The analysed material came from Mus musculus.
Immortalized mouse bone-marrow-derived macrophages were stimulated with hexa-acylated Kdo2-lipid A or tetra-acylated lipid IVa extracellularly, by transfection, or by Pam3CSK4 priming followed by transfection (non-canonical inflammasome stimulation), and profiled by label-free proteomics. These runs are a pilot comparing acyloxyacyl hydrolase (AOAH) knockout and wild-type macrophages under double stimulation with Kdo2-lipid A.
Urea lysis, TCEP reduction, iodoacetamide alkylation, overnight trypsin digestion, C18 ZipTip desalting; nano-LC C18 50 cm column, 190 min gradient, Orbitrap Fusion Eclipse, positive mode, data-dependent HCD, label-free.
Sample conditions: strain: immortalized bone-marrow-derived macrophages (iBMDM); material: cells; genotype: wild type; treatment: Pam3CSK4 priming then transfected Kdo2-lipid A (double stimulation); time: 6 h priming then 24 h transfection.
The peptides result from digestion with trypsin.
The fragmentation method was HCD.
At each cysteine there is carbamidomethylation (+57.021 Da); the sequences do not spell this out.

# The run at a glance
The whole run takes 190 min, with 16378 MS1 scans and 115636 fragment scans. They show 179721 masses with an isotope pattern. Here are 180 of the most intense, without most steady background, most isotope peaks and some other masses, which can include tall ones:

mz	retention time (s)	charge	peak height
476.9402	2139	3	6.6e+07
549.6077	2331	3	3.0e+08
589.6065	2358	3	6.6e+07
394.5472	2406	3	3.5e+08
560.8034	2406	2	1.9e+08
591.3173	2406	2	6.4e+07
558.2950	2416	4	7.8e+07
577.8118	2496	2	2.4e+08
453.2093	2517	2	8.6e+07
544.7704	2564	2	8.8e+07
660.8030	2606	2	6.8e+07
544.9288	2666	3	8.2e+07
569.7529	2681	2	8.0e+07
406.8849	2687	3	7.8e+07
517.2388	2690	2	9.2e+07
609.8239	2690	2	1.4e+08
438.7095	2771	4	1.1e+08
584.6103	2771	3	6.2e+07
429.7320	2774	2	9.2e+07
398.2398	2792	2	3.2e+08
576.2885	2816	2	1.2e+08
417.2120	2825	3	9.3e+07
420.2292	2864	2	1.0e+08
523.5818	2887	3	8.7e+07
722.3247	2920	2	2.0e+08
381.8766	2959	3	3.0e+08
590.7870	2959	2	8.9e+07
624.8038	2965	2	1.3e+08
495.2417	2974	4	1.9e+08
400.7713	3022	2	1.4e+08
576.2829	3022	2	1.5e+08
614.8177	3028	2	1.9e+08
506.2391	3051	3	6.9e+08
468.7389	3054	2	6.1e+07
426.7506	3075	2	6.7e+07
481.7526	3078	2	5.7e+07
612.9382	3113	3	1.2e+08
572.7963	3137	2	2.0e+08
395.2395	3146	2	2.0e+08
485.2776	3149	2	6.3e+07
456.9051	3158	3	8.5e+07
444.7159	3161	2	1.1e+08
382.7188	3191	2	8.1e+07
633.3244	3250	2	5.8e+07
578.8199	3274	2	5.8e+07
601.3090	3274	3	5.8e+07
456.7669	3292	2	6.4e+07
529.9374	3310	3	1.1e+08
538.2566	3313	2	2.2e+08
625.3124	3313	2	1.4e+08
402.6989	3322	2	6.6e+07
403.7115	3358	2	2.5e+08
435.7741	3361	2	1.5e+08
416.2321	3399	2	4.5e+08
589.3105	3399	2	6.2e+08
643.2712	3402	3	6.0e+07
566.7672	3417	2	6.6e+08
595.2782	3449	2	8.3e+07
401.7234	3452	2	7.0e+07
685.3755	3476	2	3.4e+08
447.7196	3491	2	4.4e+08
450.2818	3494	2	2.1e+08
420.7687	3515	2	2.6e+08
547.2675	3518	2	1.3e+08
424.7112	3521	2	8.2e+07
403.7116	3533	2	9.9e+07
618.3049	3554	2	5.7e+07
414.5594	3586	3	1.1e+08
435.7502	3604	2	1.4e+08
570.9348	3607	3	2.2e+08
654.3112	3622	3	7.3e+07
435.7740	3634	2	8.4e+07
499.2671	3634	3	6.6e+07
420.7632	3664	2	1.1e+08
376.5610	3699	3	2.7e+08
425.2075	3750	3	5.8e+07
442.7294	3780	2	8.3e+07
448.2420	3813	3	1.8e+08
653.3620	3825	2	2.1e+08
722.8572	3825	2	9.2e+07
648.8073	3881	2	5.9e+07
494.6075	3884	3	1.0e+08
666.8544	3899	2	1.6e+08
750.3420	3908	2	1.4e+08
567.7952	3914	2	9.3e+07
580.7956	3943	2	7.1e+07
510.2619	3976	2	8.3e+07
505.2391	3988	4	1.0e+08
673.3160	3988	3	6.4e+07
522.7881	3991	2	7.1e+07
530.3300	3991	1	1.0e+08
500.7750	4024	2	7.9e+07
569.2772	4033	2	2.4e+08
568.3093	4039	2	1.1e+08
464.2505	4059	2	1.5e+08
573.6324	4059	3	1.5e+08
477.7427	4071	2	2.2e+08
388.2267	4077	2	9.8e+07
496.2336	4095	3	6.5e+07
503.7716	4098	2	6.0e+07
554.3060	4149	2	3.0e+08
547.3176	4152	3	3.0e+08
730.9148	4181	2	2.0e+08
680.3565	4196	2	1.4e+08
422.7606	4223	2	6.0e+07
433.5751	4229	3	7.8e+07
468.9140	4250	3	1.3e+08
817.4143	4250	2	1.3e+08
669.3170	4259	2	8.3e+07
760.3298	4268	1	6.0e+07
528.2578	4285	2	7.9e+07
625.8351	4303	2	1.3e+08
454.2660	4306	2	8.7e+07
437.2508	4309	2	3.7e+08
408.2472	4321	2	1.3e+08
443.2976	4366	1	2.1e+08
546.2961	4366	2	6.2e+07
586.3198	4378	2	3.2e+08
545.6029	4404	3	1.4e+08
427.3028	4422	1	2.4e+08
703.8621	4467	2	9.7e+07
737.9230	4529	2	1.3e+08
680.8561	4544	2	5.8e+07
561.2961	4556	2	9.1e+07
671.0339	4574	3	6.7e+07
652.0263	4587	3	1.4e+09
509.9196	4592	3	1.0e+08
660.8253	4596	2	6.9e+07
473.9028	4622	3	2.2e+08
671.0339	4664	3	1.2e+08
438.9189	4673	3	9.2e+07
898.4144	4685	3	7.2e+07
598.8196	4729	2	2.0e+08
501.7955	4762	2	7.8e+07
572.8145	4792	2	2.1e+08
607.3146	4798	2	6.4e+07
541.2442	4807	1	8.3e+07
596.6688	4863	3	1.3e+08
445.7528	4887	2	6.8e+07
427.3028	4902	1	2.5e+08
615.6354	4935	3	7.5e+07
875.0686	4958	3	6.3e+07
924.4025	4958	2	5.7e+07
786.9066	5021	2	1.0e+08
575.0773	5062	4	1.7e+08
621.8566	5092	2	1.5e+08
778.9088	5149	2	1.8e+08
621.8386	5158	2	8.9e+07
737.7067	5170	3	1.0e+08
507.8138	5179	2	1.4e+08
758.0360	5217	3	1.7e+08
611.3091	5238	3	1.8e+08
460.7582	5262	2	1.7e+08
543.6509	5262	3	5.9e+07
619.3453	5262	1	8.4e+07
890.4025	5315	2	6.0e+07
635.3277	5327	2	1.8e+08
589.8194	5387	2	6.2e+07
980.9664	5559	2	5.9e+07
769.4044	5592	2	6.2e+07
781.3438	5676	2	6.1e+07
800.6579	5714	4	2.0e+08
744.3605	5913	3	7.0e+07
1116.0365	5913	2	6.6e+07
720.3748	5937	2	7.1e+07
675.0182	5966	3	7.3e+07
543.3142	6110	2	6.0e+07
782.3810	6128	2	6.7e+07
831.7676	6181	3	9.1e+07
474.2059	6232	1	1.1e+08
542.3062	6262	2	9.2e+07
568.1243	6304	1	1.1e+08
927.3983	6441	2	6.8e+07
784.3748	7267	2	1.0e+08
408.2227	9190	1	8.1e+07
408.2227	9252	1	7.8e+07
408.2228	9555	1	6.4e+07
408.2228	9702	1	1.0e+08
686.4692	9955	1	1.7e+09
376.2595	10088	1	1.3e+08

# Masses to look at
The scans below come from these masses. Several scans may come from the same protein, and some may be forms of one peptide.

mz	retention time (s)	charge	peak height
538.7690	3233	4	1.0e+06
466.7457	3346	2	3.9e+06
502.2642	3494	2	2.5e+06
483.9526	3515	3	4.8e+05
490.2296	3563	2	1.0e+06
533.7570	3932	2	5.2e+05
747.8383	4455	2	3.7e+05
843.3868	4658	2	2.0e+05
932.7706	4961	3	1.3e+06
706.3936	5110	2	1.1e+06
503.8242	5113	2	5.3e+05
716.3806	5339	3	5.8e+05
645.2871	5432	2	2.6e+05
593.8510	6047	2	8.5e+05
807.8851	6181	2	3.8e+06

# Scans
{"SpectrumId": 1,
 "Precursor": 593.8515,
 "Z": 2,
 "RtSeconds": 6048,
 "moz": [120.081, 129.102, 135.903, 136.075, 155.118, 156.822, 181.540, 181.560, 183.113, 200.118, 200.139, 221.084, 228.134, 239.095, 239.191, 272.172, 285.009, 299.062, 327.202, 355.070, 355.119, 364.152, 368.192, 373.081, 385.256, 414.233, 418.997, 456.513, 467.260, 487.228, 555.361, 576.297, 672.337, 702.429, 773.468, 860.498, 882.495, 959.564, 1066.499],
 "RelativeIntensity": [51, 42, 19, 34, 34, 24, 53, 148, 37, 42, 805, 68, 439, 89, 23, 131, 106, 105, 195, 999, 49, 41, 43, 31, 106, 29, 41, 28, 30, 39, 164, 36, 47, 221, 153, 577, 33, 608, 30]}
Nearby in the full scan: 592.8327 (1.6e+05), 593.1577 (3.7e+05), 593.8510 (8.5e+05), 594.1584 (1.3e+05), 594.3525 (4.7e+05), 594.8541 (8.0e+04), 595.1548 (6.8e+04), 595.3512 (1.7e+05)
Suggested sequence: NIVSAFGIIPR
Probability: 99%
Close rivals: -
From: Pseudouridylate synthase 7 homolog (Pus7, Q91VU7)
Identified fragments: a2+ = 200.139 | y9+ = 959.564 | y8+ = 860.498 | b2+ = 228.134 | y6+ = 702.429 | b3+ = 327.202 | y5+ = 555.361 | y7+ = 773.468 | y2+ = 272.172 | y3+ = 385.256 | Imm-F = 120.081 | b7-NH3+ = 672.337 | b5-H2O+ = 467.260 | b4+ = 414.233

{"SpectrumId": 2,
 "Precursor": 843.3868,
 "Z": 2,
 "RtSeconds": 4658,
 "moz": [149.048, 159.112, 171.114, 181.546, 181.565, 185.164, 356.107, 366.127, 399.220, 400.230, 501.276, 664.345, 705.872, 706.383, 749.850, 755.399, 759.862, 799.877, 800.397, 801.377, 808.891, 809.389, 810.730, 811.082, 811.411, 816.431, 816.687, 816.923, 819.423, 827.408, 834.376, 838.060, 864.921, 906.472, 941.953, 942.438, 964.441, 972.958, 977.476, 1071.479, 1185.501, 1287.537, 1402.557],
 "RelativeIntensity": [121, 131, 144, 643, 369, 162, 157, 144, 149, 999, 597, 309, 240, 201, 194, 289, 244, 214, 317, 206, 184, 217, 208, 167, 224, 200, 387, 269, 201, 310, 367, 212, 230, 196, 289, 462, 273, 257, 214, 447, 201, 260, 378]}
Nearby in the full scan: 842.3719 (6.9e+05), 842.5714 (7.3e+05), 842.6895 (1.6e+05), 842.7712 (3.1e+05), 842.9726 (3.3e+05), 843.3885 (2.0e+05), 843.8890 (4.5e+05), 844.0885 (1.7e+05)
Suggested sequence: LGLDSEEDYYTPQR
Probability: 99%
Close rivals: -
From: Serine/threonine-protein kinase Nek9 (Nek9, Q8K1R7)
Identified fragments: y3+ = 400.230 | y4+ = 501.276 | y7+ = 942.438 | y8+ = 1071.479 | precursor-H2O++ = 834.376 | y6+ = 827.408 | y5+ = 664.345 | y10+ = 1287.537 | y6-H2O+ = 809.389 | b10+ = 1185.501 | b4+ = 399.220 | b2+ = 171.114

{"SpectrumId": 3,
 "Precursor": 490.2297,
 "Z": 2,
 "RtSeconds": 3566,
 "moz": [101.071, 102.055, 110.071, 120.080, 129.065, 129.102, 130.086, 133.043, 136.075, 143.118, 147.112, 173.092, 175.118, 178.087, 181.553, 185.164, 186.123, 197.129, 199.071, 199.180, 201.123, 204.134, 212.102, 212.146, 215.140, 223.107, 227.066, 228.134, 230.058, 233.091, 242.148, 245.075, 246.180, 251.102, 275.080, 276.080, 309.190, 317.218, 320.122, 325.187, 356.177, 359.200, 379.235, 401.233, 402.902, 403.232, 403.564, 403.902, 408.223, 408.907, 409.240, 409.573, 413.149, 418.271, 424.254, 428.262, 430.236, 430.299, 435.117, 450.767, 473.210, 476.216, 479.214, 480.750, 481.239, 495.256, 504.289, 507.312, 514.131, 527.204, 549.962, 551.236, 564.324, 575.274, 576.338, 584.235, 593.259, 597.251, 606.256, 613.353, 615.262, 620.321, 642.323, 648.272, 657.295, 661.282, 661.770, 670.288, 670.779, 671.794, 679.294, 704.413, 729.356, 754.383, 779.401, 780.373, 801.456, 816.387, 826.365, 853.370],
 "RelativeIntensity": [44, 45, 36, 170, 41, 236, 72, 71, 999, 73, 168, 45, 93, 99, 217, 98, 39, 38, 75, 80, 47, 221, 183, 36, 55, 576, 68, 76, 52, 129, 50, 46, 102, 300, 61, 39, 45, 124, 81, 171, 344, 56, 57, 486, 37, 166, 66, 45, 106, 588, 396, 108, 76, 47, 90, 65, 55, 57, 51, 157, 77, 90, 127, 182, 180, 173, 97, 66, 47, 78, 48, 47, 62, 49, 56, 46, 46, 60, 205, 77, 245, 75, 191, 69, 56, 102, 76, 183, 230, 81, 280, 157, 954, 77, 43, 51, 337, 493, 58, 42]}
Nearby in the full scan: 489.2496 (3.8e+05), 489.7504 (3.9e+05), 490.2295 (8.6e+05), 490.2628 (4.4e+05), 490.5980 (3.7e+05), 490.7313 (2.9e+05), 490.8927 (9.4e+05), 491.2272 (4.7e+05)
Suggested sequence: YSSFSGGFK
Probability: 98%
Close rivals: -
From: von Willebrand factor A domain-containing protein 5A (Vwa5a, Q99KC8)
Identified fragments: Imm-Y = 136.075 | y7+ = 729.356 | a2+ = 223.107 | y8+ = 816.387 | y7-H2O++ = 356.177 | b2+ = 251.102 | y1-H2O+ = 129.102 | y6+ = 642.323 | y5+ = 495.256 | Imm-F = 120.080 | y1+ = 147.112 | b2-H2O+ = 233.091 | y4+ = 408.223 | b3-H2O+ = 320.122 | y1-NH3+ = 130.086

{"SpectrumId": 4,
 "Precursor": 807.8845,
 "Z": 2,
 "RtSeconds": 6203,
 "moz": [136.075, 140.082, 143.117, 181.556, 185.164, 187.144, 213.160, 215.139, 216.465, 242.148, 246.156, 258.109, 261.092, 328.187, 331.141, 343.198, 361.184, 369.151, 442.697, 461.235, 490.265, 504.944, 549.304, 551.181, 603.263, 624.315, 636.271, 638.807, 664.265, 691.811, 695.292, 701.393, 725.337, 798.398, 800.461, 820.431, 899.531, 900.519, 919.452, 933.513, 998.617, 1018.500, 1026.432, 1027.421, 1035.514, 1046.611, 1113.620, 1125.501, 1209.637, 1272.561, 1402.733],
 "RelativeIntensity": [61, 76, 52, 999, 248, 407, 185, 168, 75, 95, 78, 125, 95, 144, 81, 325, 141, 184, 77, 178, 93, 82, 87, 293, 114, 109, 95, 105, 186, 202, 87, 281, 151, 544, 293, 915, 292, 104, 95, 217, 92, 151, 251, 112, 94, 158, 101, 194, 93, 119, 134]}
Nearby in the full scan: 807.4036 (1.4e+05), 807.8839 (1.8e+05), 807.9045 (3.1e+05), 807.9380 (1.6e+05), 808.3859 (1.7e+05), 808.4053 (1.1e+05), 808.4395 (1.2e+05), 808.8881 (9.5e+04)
Suggested sequence: TIQFVDW[+15.9949]CPTGFK
Probability: 30%
Close rivals: TIQFVDWCP[+15.9949]TGFK (confidence 5%)
Positional isomers that this scan does not fully resolve.
From: Tubulin alpha-1C chain (Tuba1c, P68373) (or a close relative), if the peptide is right
Identified fragments (first sequence): a2+ = 187.144 | b3+ = 343.198 | y8+ = 1026.432 | y11-H2O++ = 691.811 | y9+ = 1125.501 | b2+ = 215.139 | y10+ = 1272.561 | b4+ = 490.265 | y5+ = 549.304

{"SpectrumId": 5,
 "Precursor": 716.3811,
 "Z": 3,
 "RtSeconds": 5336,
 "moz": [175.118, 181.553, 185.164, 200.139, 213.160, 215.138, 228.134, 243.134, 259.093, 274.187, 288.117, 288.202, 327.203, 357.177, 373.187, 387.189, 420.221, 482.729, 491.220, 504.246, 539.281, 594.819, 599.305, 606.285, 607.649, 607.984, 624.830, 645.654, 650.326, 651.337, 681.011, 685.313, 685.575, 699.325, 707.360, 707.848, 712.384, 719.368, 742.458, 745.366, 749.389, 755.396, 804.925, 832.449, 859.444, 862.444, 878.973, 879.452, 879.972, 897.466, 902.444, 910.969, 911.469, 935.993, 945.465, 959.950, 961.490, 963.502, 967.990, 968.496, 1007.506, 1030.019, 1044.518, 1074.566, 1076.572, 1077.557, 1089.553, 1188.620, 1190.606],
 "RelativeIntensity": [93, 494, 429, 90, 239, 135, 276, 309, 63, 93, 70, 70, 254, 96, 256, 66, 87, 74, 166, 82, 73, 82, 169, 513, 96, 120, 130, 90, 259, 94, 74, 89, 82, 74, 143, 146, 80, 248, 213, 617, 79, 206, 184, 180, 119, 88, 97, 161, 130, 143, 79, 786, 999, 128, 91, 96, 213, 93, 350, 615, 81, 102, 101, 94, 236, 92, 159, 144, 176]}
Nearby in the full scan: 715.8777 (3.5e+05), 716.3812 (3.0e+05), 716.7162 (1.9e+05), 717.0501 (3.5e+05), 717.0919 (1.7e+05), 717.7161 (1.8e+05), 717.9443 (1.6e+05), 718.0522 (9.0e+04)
Suggested sequence: VINPDVGSGLSHLLPPAM[+15.9949]SAR
Probability: 90%
Close rivals: -
From: Coiled-coil domain-containing protein 22 (Ccdc22, Q9JIG7)
Identified fragments: y18++ 13C = 911.469 | y18++ = 910.969 | y7+ = 745.366 | y19++ 13C = 968.496 | a2+ = 185.164 | y19++ = 967.990 | y7++ = 373.187 | b3+ = 327.203 | b2+ = 213.160 | y15++ = 755.396 | y16++ = 804.925 | y19-CH4SO++ = 935.993 | y18+++ 13C = 607.984 | y18-CH4SO++ = 878.973 | y18+++ = 607.649 | y1+ = 175.118 | y17++ = 862.444 | b5+ = 539.281
Probably mixed in: IEVQELLGETGSR, charge 2, m/z 715.88; its peaks: b2+ = 243.134 | y4+ = 420.221 | b5+ = 599.305 | y6+ = 606.285 | b6+ = 712.384 | y7+ = 719.368 | y8+ = 832.449 | y9+ = 961.490 | y10+ = 1089.553 | y11+ = 1188.620

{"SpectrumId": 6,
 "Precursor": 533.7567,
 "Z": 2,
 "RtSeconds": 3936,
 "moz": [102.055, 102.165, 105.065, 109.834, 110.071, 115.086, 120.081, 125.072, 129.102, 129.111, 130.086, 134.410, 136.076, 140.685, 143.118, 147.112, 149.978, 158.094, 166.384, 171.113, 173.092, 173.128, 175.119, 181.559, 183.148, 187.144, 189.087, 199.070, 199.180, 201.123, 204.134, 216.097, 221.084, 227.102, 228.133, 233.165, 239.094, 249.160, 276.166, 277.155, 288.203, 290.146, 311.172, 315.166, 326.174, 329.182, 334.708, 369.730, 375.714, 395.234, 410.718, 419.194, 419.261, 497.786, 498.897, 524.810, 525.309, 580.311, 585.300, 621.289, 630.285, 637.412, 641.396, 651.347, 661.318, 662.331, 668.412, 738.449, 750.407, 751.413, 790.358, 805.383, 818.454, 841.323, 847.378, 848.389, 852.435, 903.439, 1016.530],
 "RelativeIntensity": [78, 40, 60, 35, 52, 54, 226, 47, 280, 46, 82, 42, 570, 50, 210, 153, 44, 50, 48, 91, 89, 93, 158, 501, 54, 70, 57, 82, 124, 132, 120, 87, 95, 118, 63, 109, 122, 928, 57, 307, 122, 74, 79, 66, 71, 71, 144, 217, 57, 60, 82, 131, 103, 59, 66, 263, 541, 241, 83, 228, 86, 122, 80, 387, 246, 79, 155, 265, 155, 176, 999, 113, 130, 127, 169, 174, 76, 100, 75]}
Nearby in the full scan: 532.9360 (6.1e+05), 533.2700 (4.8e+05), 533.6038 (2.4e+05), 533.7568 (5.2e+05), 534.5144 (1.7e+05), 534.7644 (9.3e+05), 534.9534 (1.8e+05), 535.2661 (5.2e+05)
Suggested sequence: YLEELEDR
Probability: 98%
Close rivals: -
From: Protein misato homolog 1 (Msto1, Q2YDW2)
Identified fragments: y6+ = 790.358 | a2+ = 249.160 | Imm-Y = 136.076 | b2+ = 277.155 | y5+ = 661.318 | y1+ = 175.119 | y3+ = 419.194 | y7+ = 903.439 | Imm-E = 102.055 | y2+ = 290.146 | y1-NH3+ = 158.094

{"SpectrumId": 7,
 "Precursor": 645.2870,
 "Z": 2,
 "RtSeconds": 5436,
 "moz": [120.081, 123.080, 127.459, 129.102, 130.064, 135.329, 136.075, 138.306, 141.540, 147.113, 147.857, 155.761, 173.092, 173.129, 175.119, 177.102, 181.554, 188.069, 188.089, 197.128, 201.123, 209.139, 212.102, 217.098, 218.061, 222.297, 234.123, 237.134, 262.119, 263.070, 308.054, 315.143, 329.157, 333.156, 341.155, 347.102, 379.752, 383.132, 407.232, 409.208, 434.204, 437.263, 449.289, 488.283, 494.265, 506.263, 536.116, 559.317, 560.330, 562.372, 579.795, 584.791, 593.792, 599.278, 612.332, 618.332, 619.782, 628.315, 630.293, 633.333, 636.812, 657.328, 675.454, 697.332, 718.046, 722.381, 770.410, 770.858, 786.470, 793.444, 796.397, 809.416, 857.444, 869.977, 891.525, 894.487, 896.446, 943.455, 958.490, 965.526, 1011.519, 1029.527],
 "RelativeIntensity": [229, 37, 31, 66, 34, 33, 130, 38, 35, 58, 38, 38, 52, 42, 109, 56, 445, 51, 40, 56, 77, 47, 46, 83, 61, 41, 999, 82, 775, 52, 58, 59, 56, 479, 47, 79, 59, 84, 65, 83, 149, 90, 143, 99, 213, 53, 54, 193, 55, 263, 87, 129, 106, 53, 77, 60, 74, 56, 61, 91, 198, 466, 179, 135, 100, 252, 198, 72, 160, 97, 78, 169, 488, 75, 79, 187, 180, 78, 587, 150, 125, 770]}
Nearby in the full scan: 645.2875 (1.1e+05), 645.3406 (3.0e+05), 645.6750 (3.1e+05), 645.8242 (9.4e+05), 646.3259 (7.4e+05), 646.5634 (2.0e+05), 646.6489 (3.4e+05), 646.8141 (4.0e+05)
Suggested sequence: CGEFVFLM[+15.9949]DR
Probability: 90%
Close rivals: -
From: von Willebrand factor A domain-containing protein 5A (Vwa5a, Q99KC8)
Identified fragments: Imm-F = 120.081 | y5+ = 697.332 | y1+ = 175.119 | y5-CH4SO+ = 633.333 | b3+ = 347.102 | y7+ = 943.455 | y6+ = 796.397 | b2+ = 218.061
Probably mixed in: NFATSLYSM[+15.9949]IK, charge 2, m/z 645.82; its peaks: y1+ = 147.113 | b2+ = 262.119 | b3+ = 333.156 | y3+ = 407.232 | b4+ = 434.204 | y4+ = 494.265 | y5+ = 657.328 | y6+ = 770.410 | y7+ = 857.444 | y8+ = 958.490 | y9+ = 1029.527

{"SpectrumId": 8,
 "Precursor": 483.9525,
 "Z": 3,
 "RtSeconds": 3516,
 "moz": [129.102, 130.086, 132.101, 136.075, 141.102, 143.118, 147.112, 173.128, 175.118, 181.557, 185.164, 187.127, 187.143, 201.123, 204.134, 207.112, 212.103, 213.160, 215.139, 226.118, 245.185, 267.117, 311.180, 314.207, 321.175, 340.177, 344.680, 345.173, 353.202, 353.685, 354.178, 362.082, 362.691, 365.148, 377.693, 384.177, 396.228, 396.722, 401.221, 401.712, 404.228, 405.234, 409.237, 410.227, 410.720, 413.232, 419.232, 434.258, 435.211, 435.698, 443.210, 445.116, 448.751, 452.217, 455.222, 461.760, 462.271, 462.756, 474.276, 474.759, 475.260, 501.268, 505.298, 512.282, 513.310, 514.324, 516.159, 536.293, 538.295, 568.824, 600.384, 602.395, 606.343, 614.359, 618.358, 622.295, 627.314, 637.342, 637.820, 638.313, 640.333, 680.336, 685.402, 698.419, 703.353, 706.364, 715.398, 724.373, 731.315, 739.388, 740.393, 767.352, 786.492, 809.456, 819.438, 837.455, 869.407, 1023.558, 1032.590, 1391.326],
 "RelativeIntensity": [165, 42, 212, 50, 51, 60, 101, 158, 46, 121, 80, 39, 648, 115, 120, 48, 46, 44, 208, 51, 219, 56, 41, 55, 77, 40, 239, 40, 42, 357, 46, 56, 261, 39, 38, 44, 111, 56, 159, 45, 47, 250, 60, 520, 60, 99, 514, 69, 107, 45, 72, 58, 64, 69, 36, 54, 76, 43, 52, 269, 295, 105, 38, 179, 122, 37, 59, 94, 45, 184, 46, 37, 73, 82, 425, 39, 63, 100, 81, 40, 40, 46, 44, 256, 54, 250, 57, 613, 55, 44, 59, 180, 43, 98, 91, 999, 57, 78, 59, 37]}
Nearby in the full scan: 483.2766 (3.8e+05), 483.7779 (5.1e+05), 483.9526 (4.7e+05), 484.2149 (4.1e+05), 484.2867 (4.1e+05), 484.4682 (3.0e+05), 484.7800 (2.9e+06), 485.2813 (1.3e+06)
Suggested sequence: unassigned

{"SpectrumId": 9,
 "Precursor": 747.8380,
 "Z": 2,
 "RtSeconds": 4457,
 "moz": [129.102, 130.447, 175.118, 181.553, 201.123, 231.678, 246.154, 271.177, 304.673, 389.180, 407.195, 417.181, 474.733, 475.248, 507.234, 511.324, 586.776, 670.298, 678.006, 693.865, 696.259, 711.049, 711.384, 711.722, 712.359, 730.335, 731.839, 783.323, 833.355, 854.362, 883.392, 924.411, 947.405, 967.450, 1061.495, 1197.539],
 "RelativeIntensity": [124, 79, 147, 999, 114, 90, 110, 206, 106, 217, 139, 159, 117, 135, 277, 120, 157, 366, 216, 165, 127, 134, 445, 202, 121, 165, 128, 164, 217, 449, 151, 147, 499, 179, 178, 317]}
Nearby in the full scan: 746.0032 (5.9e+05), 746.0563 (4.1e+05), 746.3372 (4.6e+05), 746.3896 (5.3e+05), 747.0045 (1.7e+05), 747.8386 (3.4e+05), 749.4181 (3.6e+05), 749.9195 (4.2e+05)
Suggested sequence: ETGFINYYGM[+15.9949]QR
Probability: 90%
Close rivals: -
From: Pseudouridylate synthase 7 homolog (Pus7, Q91VU7)
Identified fragments: y7+ = 947.405 | y5+ = 670.298 | y4+ = 507.234 | y6+ = 833.355 | y6++ = 417.181 | y1+ = 175.118
Probably mixed in: AGGIETIANEYSDR, charge 2, m/z 748.36; its peaks: y6+ = 783.323 | y7+ = 854.362 | y8+ = 967.450 | y10+ = 1197.539

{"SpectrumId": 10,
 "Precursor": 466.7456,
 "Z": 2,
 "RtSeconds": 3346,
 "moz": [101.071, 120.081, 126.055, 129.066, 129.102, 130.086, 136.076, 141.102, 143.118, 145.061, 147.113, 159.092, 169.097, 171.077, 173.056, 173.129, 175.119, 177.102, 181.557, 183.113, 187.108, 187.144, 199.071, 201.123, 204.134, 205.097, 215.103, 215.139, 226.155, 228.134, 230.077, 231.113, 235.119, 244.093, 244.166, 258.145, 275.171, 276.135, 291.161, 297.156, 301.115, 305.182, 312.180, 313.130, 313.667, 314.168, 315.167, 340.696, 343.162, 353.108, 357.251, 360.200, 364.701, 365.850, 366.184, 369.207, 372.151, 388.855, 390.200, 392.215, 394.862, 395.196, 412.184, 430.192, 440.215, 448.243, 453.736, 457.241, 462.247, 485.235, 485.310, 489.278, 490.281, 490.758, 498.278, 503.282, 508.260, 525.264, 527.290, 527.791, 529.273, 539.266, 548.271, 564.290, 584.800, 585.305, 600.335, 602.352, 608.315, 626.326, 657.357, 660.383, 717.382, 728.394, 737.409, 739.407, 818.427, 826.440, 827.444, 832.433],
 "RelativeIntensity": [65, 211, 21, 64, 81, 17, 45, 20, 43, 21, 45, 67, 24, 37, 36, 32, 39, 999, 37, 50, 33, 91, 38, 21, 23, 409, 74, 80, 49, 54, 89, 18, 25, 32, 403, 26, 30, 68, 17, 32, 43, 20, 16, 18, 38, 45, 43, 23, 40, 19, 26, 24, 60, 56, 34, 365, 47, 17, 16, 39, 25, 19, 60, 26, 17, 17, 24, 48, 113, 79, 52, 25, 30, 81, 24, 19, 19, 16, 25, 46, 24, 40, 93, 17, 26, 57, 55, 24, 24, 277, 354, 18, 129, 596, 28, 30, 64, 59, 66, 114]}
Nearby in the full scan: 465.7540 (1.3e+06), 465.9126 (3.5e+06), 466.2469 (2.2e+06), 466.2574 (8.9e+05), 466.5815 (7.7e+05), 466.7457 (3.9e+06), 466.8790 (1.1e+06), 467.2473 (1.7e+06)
Suggested sequence: GFAGDQIPK
Probability: 99%
Close rivals: -
From: Alpha-centractin (Actr1a, P61164) (or a close relative)
Identified fragments: a2+ = 177.102 | y7+ = 728.394 | b2+ = 205.097 | y2+ = 244.166 | y6+ = 657.357 | Imm-F = 120.081 | y1-H2O+ = 129.102 | b3+ = 276.135 | Imm-Q = 101.071 | int AG = 129.066 | y7++ = 364.701 | y5+ = 600.335 | y4+ = 485.310 | y2-H2O+ = 226.155 | int AGDQ = 372.151 | y1+ = 147.113 | int GDQ = 301.115 | int GD = 173.056 | int DQ = 244.093 | y3+ = 357.251 | int GD-CO = 145.061 | y1-NH3+ = 130.086

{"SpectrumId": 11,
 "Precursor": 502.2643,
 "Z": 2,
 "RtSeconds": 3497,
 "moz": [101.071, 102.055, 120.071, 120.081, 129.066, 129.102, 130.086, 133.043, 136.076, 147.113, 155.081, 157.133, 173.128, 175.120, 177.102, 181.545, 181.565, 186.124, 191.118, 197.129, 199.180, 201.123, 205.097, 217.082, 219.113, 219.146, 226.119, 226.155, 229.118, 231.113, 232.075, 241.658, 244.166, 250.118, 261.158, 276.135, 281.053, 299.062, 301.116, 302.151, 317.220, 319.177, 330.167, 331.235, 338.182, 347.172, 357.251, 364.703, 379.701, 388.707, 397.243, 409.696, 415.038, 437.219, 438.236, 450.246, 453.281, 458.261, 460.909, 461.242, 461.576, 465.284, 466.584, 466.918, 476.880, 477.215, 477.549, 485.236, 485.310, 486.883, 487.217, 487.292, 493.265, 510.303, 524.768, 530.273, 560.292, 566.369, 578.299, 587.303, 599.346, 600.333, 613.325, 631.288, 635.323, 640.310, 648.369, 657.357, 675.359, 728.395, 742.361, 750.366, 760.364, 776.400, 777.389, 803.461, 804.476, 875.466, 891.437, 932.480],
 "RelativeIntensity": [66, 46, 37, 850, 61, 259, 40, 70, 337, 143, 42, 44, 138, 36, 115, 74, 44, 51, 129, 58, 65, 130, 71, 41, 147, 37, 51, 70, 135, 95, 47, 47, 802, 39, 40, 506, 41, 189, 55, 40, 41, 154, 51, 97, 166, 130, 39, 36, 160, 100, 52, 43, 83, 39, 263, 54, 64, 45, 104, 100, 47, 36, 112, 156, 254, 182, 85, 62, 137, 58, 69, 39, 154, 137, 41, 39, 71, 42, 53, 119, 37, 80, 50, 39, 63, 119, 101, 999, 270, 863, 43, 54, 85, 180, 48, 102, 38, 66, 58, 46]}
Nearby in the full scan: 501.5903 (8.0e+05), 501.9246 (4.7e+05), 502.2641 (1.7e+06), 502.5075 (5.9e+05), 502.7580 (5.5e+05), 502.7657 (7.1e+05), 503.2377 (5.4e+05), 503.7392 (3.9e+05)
Compared with scan 10, this peptide measures about 71.04 Da heavier. The peaks in common include scan 10's y1+, y2+, y3+, y4+, y5+, y6+, y7+ and y7++. Moved by the same mass: that scan's b2+ to 276.135 (b3+ here), b3+ to 347.172 (b4+ here).
Suggested sequence: AGFAGDQIPK
Probability: 99%
Close rivals: -
From: Alpha-centractin (Actr1a, P61164) (or a close relative)
Identified fragments: y6+ = 657.357 | y7+ = 728.395 | Imm-F = 120.081 | y2+ = 244.166 | b3+ = 276.135 | y8++ = 438.236 | y1-H2O+ = 129.102 | precursor-H2O++ = 493.265 | a4+ = 319.177 | int FA = 219.113 | y1+ = 147.113 | y4+ = 485.310 | b4+ = 347.172 | int FA-CO = 191.118 | int GF-CO = 177.102 | b8+ = 760.364 | y5+ = 600.333 | int GF = 205.097 | y2-H2O+ = 226.155 | y8+ = 875.466 | a2+ = 101.071 | b2+ = 129.066 | int GDQ = 301.116 | y9+ = 932.480 | b8-H2O+ = 742.361 | y1-NH3+ = 130.086 | y3+ = 357.251 | y7++ = 364.703

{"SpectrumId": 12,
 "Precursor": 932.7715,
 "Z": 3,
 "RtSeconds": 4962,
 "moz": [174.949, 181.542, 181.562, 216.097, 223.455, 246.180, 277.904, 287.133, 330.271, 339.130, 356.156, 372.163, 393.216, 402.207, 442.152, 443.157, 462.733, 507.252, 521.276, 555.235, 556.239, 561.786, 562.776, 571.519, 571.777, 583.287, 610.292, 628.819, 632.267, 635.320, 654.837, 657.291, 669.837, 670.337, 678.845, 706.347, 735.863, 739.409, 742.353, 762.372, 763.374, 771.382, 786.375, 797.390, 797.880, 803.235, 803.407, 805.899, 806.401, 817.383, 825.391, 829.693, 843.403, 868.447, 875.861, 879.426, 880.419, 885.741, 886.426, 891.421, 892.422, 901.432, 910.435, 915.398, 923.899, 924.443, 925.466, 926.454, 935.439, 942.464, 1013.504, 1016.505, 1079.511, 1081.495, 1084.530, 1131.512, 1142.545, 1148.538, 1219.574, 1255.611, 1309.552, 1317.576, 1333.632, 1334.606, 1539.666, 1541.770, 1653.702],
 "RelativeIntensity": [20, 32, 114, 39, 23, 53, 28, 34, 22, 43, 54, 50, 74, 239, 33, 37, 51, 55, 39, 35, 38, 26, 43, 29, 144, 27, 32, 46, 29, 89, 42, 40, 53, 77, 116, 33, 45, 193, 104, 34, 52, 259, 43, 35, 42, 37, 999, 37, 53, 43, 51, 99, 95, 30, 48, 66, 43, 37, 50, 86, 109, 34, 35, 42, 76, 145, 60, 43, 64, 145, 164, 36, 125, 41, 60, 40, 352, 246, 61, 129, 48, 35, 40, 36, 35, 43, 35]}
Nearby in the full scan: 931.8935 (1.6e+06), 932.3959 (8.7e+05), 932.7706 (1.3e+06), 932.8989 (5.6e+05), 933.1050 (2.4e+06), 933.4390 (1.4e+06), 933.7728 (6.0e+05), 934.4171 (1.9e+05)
Suggested sequence: no peptide assigned

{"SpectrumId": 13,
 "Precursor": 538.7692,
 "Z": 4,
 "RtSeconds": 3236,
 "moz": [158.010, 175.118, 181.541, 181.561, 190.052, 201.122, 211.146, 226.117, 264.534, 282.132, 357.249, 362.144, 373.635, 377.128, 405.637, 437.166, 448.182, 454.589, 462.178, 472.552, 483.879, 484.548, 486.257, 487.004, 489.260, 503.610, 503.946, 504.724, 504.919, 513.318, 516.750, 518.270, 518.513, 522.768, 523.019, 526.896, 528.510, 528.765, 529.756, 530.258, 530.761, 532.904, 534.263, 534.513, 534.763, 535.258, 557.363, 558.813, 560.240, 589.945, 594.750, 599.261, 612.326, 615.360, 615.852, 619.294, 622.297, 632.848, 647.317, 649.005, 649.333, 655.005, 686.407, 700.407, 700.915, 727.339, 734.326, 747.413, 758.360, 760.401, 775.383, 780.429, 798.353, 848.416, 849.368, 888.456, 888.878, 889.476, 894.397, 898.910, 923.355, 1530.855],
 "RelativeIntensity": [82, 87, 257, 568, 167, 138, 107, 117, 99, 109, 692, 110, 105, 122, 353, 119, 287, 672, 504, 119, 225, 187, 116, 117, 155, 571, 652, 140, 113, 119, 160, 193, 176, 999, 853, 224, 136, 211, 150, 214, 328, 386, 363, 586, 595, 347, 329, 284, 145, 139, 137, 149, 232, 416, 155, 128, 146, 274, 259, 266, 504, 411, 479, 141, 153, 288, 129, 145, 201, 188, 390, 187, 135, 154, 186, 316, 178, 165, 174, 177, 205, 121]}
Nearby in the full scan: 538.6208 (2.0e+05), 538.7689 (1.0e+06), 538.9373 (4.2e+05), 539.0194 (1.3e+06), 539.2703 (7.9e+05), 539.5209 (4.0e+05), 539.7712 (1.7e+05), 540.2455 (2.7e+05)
Suggested sequence: [+42.0106]-M[+15.9949]EHHCGLITSNKETVPLK
Probability: 99%
Close rivals: -
From: von Willebrand factor A domain-containing protein 5A (Vwa5a, Q99KC8)
Identified fragments: precursor-CH4SO++++ = 522.768 | precursor-CH4SO++++ 13C = 523.019 | y3+ = 357.249 | precursor-NH3++++ 13C = 534.763 | precursor-NH3++++ = 534.513 | b7++ = 462.178 | y6+ = 686.407 | y11++ = 615.360 | y17+++ = 655.005 | precursor-H2O++++ = 534.263 | b6++ = 405.637 | y5+ = 557.363 | y10++ = 558.813 | b7+ = 923.355 | y14++ = 780.429 | b1+ = 190.052 | y13++ 13C = 700.915 | b9-H2O++ = 560.240 | y13++ = 700.407 | b13++ = 798.353 | b5++ = 377.128

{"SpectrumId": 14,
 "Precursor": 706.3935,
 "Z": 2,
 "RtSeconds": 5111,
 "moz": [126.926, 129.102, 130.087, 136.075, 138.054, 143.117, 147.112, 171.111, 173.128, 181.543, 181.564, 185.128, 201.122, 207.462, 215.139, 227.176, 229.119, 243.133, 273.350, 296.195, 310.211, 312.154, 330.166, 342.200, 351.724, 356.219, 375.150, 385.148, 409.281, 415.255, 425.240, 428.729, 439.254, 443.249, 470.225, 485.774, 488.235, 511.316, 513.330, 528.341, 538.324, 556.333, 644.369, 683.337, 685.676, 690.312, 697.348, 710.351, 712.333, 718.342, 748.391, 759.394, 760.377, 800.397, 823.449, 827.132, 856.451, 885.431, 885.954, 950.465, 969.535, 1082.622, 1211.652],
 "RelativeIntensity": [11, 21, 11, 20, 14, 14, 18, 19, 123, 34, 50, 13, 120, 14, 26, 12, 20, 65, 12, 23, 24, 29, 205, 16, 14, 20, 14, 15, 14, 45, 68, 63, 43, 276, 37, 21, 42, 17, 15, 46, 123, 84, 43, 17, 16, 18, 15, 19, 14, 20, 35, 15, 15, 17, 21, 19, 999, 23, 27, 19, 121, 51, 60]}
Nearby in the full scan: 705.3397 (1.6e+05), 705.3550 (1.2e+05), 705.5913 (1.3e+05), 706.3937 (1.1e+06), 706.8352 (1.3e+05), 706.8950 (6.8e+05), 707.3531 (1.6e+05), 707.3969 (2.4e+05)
Suggested sequence: TVELLPDGAANLAK
Probability: 99%
Close rivals: -
From: Coiled-coil domain-containing protein 22 (Ccdc22, Q9JIG7)
Identified fragments: y9+ = 856.451 | b4+ = 443.249 | b3+ = 330.166 | b5-H2O+ = 538.324 | a2+ = 173.128 | y10+ = 969.535 | b2+ = 201.122 | b5+ = 556.333 | b4-H2O+ = 425.240 | int EL = 243.133 | y9++ = 428.729 | y12+ = 1211.652 | y11+ = 1082.622 | a5+ = 528.341 | a4+ = 415.255 | y7+ = 644.369 | int LLPD = 439.254 | b3-H2O+ = 312.154 | int EL-CO = 215.139 | y1-H2O+ = 129.102 | int VE = 229.119 | int ELL = 356.219 | y1+ = 147.112 | int VEL = 342.200 | y8+ = 759.394 | int LA = 185.128 | int LL = 227.176 | y1-NH3+ = 130.087

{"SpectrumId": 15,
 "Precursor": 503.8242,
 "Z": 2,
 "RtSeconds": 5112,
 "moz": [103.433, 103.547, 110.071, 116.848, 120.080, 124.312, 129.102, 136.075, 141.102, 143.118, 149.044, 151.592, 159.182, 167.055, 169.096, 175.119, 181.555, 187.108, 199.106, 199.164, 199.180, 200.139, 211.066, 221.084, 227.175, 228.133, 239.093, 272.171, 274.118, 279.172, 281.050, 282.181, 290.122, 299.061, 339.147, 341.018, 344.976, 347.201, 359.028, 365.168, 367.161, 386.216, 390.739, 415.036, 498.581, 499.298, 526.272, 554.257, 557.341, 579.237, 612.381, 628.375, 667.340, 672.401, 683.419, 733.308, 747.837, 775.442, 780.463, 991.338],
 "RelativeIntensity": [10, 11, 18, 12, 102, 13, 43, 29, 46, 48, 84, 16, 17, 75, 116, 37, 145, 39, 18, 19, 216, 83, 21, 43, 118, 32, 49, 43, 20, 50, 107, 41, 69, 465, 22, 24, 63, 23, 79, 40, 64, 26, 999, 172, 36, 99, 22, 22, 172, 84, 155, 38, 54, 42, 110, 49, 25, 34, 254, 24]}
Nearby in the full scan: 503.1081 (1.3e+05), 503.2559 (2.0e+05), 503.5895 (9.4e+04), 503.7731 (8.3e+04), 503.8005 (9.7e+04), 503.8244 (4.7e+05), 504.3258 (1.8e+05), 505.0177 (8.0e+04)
Suggested sequence: LLPAILNPR
Probability: 99%
Close rivals: -
From: von Willebrand factor A domain-containing protein 5A (Vwa5a, Q99KC8)
Identified fragments: y7++ = 390.739 | a2+ = 199.180 | y5+ = 612.381 | b2+ = 227.175 | int PA = 169.096 | y6+ = 683.419 | y4+ = 499.298 | int LN-CO = 200.139 | int PA-CO = 141.102 | y2+ = 272.171 | int LPA = 282.181 | y1+ = 175.119 | int LN = 228.133 | y3+ = 386.216

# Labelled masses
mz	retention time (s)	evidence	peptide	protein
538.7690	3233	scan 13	[+42.0106]-M[+15.9949]EHHCGLITSNKETVPLK	Vwa5a
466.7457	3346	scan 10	GFAGDQIPK	Actr1a (or a close relative)
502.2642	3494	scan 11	AGFAGDQIPK	Actr1a (or a close relative)
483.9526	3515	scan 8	unknown	-
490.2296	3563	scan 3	YSSFSGGFK	Vwa5a
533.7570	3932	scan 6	YLEELEDR	Msto1
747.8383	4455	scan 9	ETGFINYYGM[+15.9949]QR	Pus7
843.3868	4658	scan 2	LGLDSEEDYYTPQR	Nek9
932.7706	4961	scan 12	unknown	-
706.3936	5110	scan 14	TVELLPDGAANLAK	Ccdc22
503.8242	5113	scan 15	LLPAILNPR	Vwa5a
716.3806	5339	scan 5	VINPDVGSGLSHLLPPAM[+15.9949]SAR	Ccdc22
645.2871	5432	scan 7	CGEFVFLM[+15.9949]DR	Vwa5a
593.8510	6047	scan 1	NIVSAFGIIPR	Pus7
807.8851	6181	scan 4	TIQFVDW[+15.9949]CPTGFK (only a guess)	Tuba1c (or a close relative), if the peptide is right

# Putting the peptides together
- Scans 1 and 9: 2 peptides of Pseudouridylate synthase 7 homolog (Pus7, Q91VU7). These scans cover residues 367-378 and 458-468 of its 660 residues.
- Scans 3, 7, 13 and 15: 4 peptides of von Willebrand factor A domain-containing protein 5A (Vwa5a, Q99KC8). These scans cover residues 1-18, 144-152, 279-288 and 622-630 of its 793 residues.
- Scans 5 and 14: 2 peptides of Coiled-coil domain-containing protein 22 (Ccdc22, Q9JIG7). These scans cover residues 44-64 and 389-402 of its 627 residues.
- Scans 10 and 11: 2 peptides of Alpha-centractin (Actr1a, P61164). These scans cover residues 23-32 of its 376 residues. Each could also come from a close relative.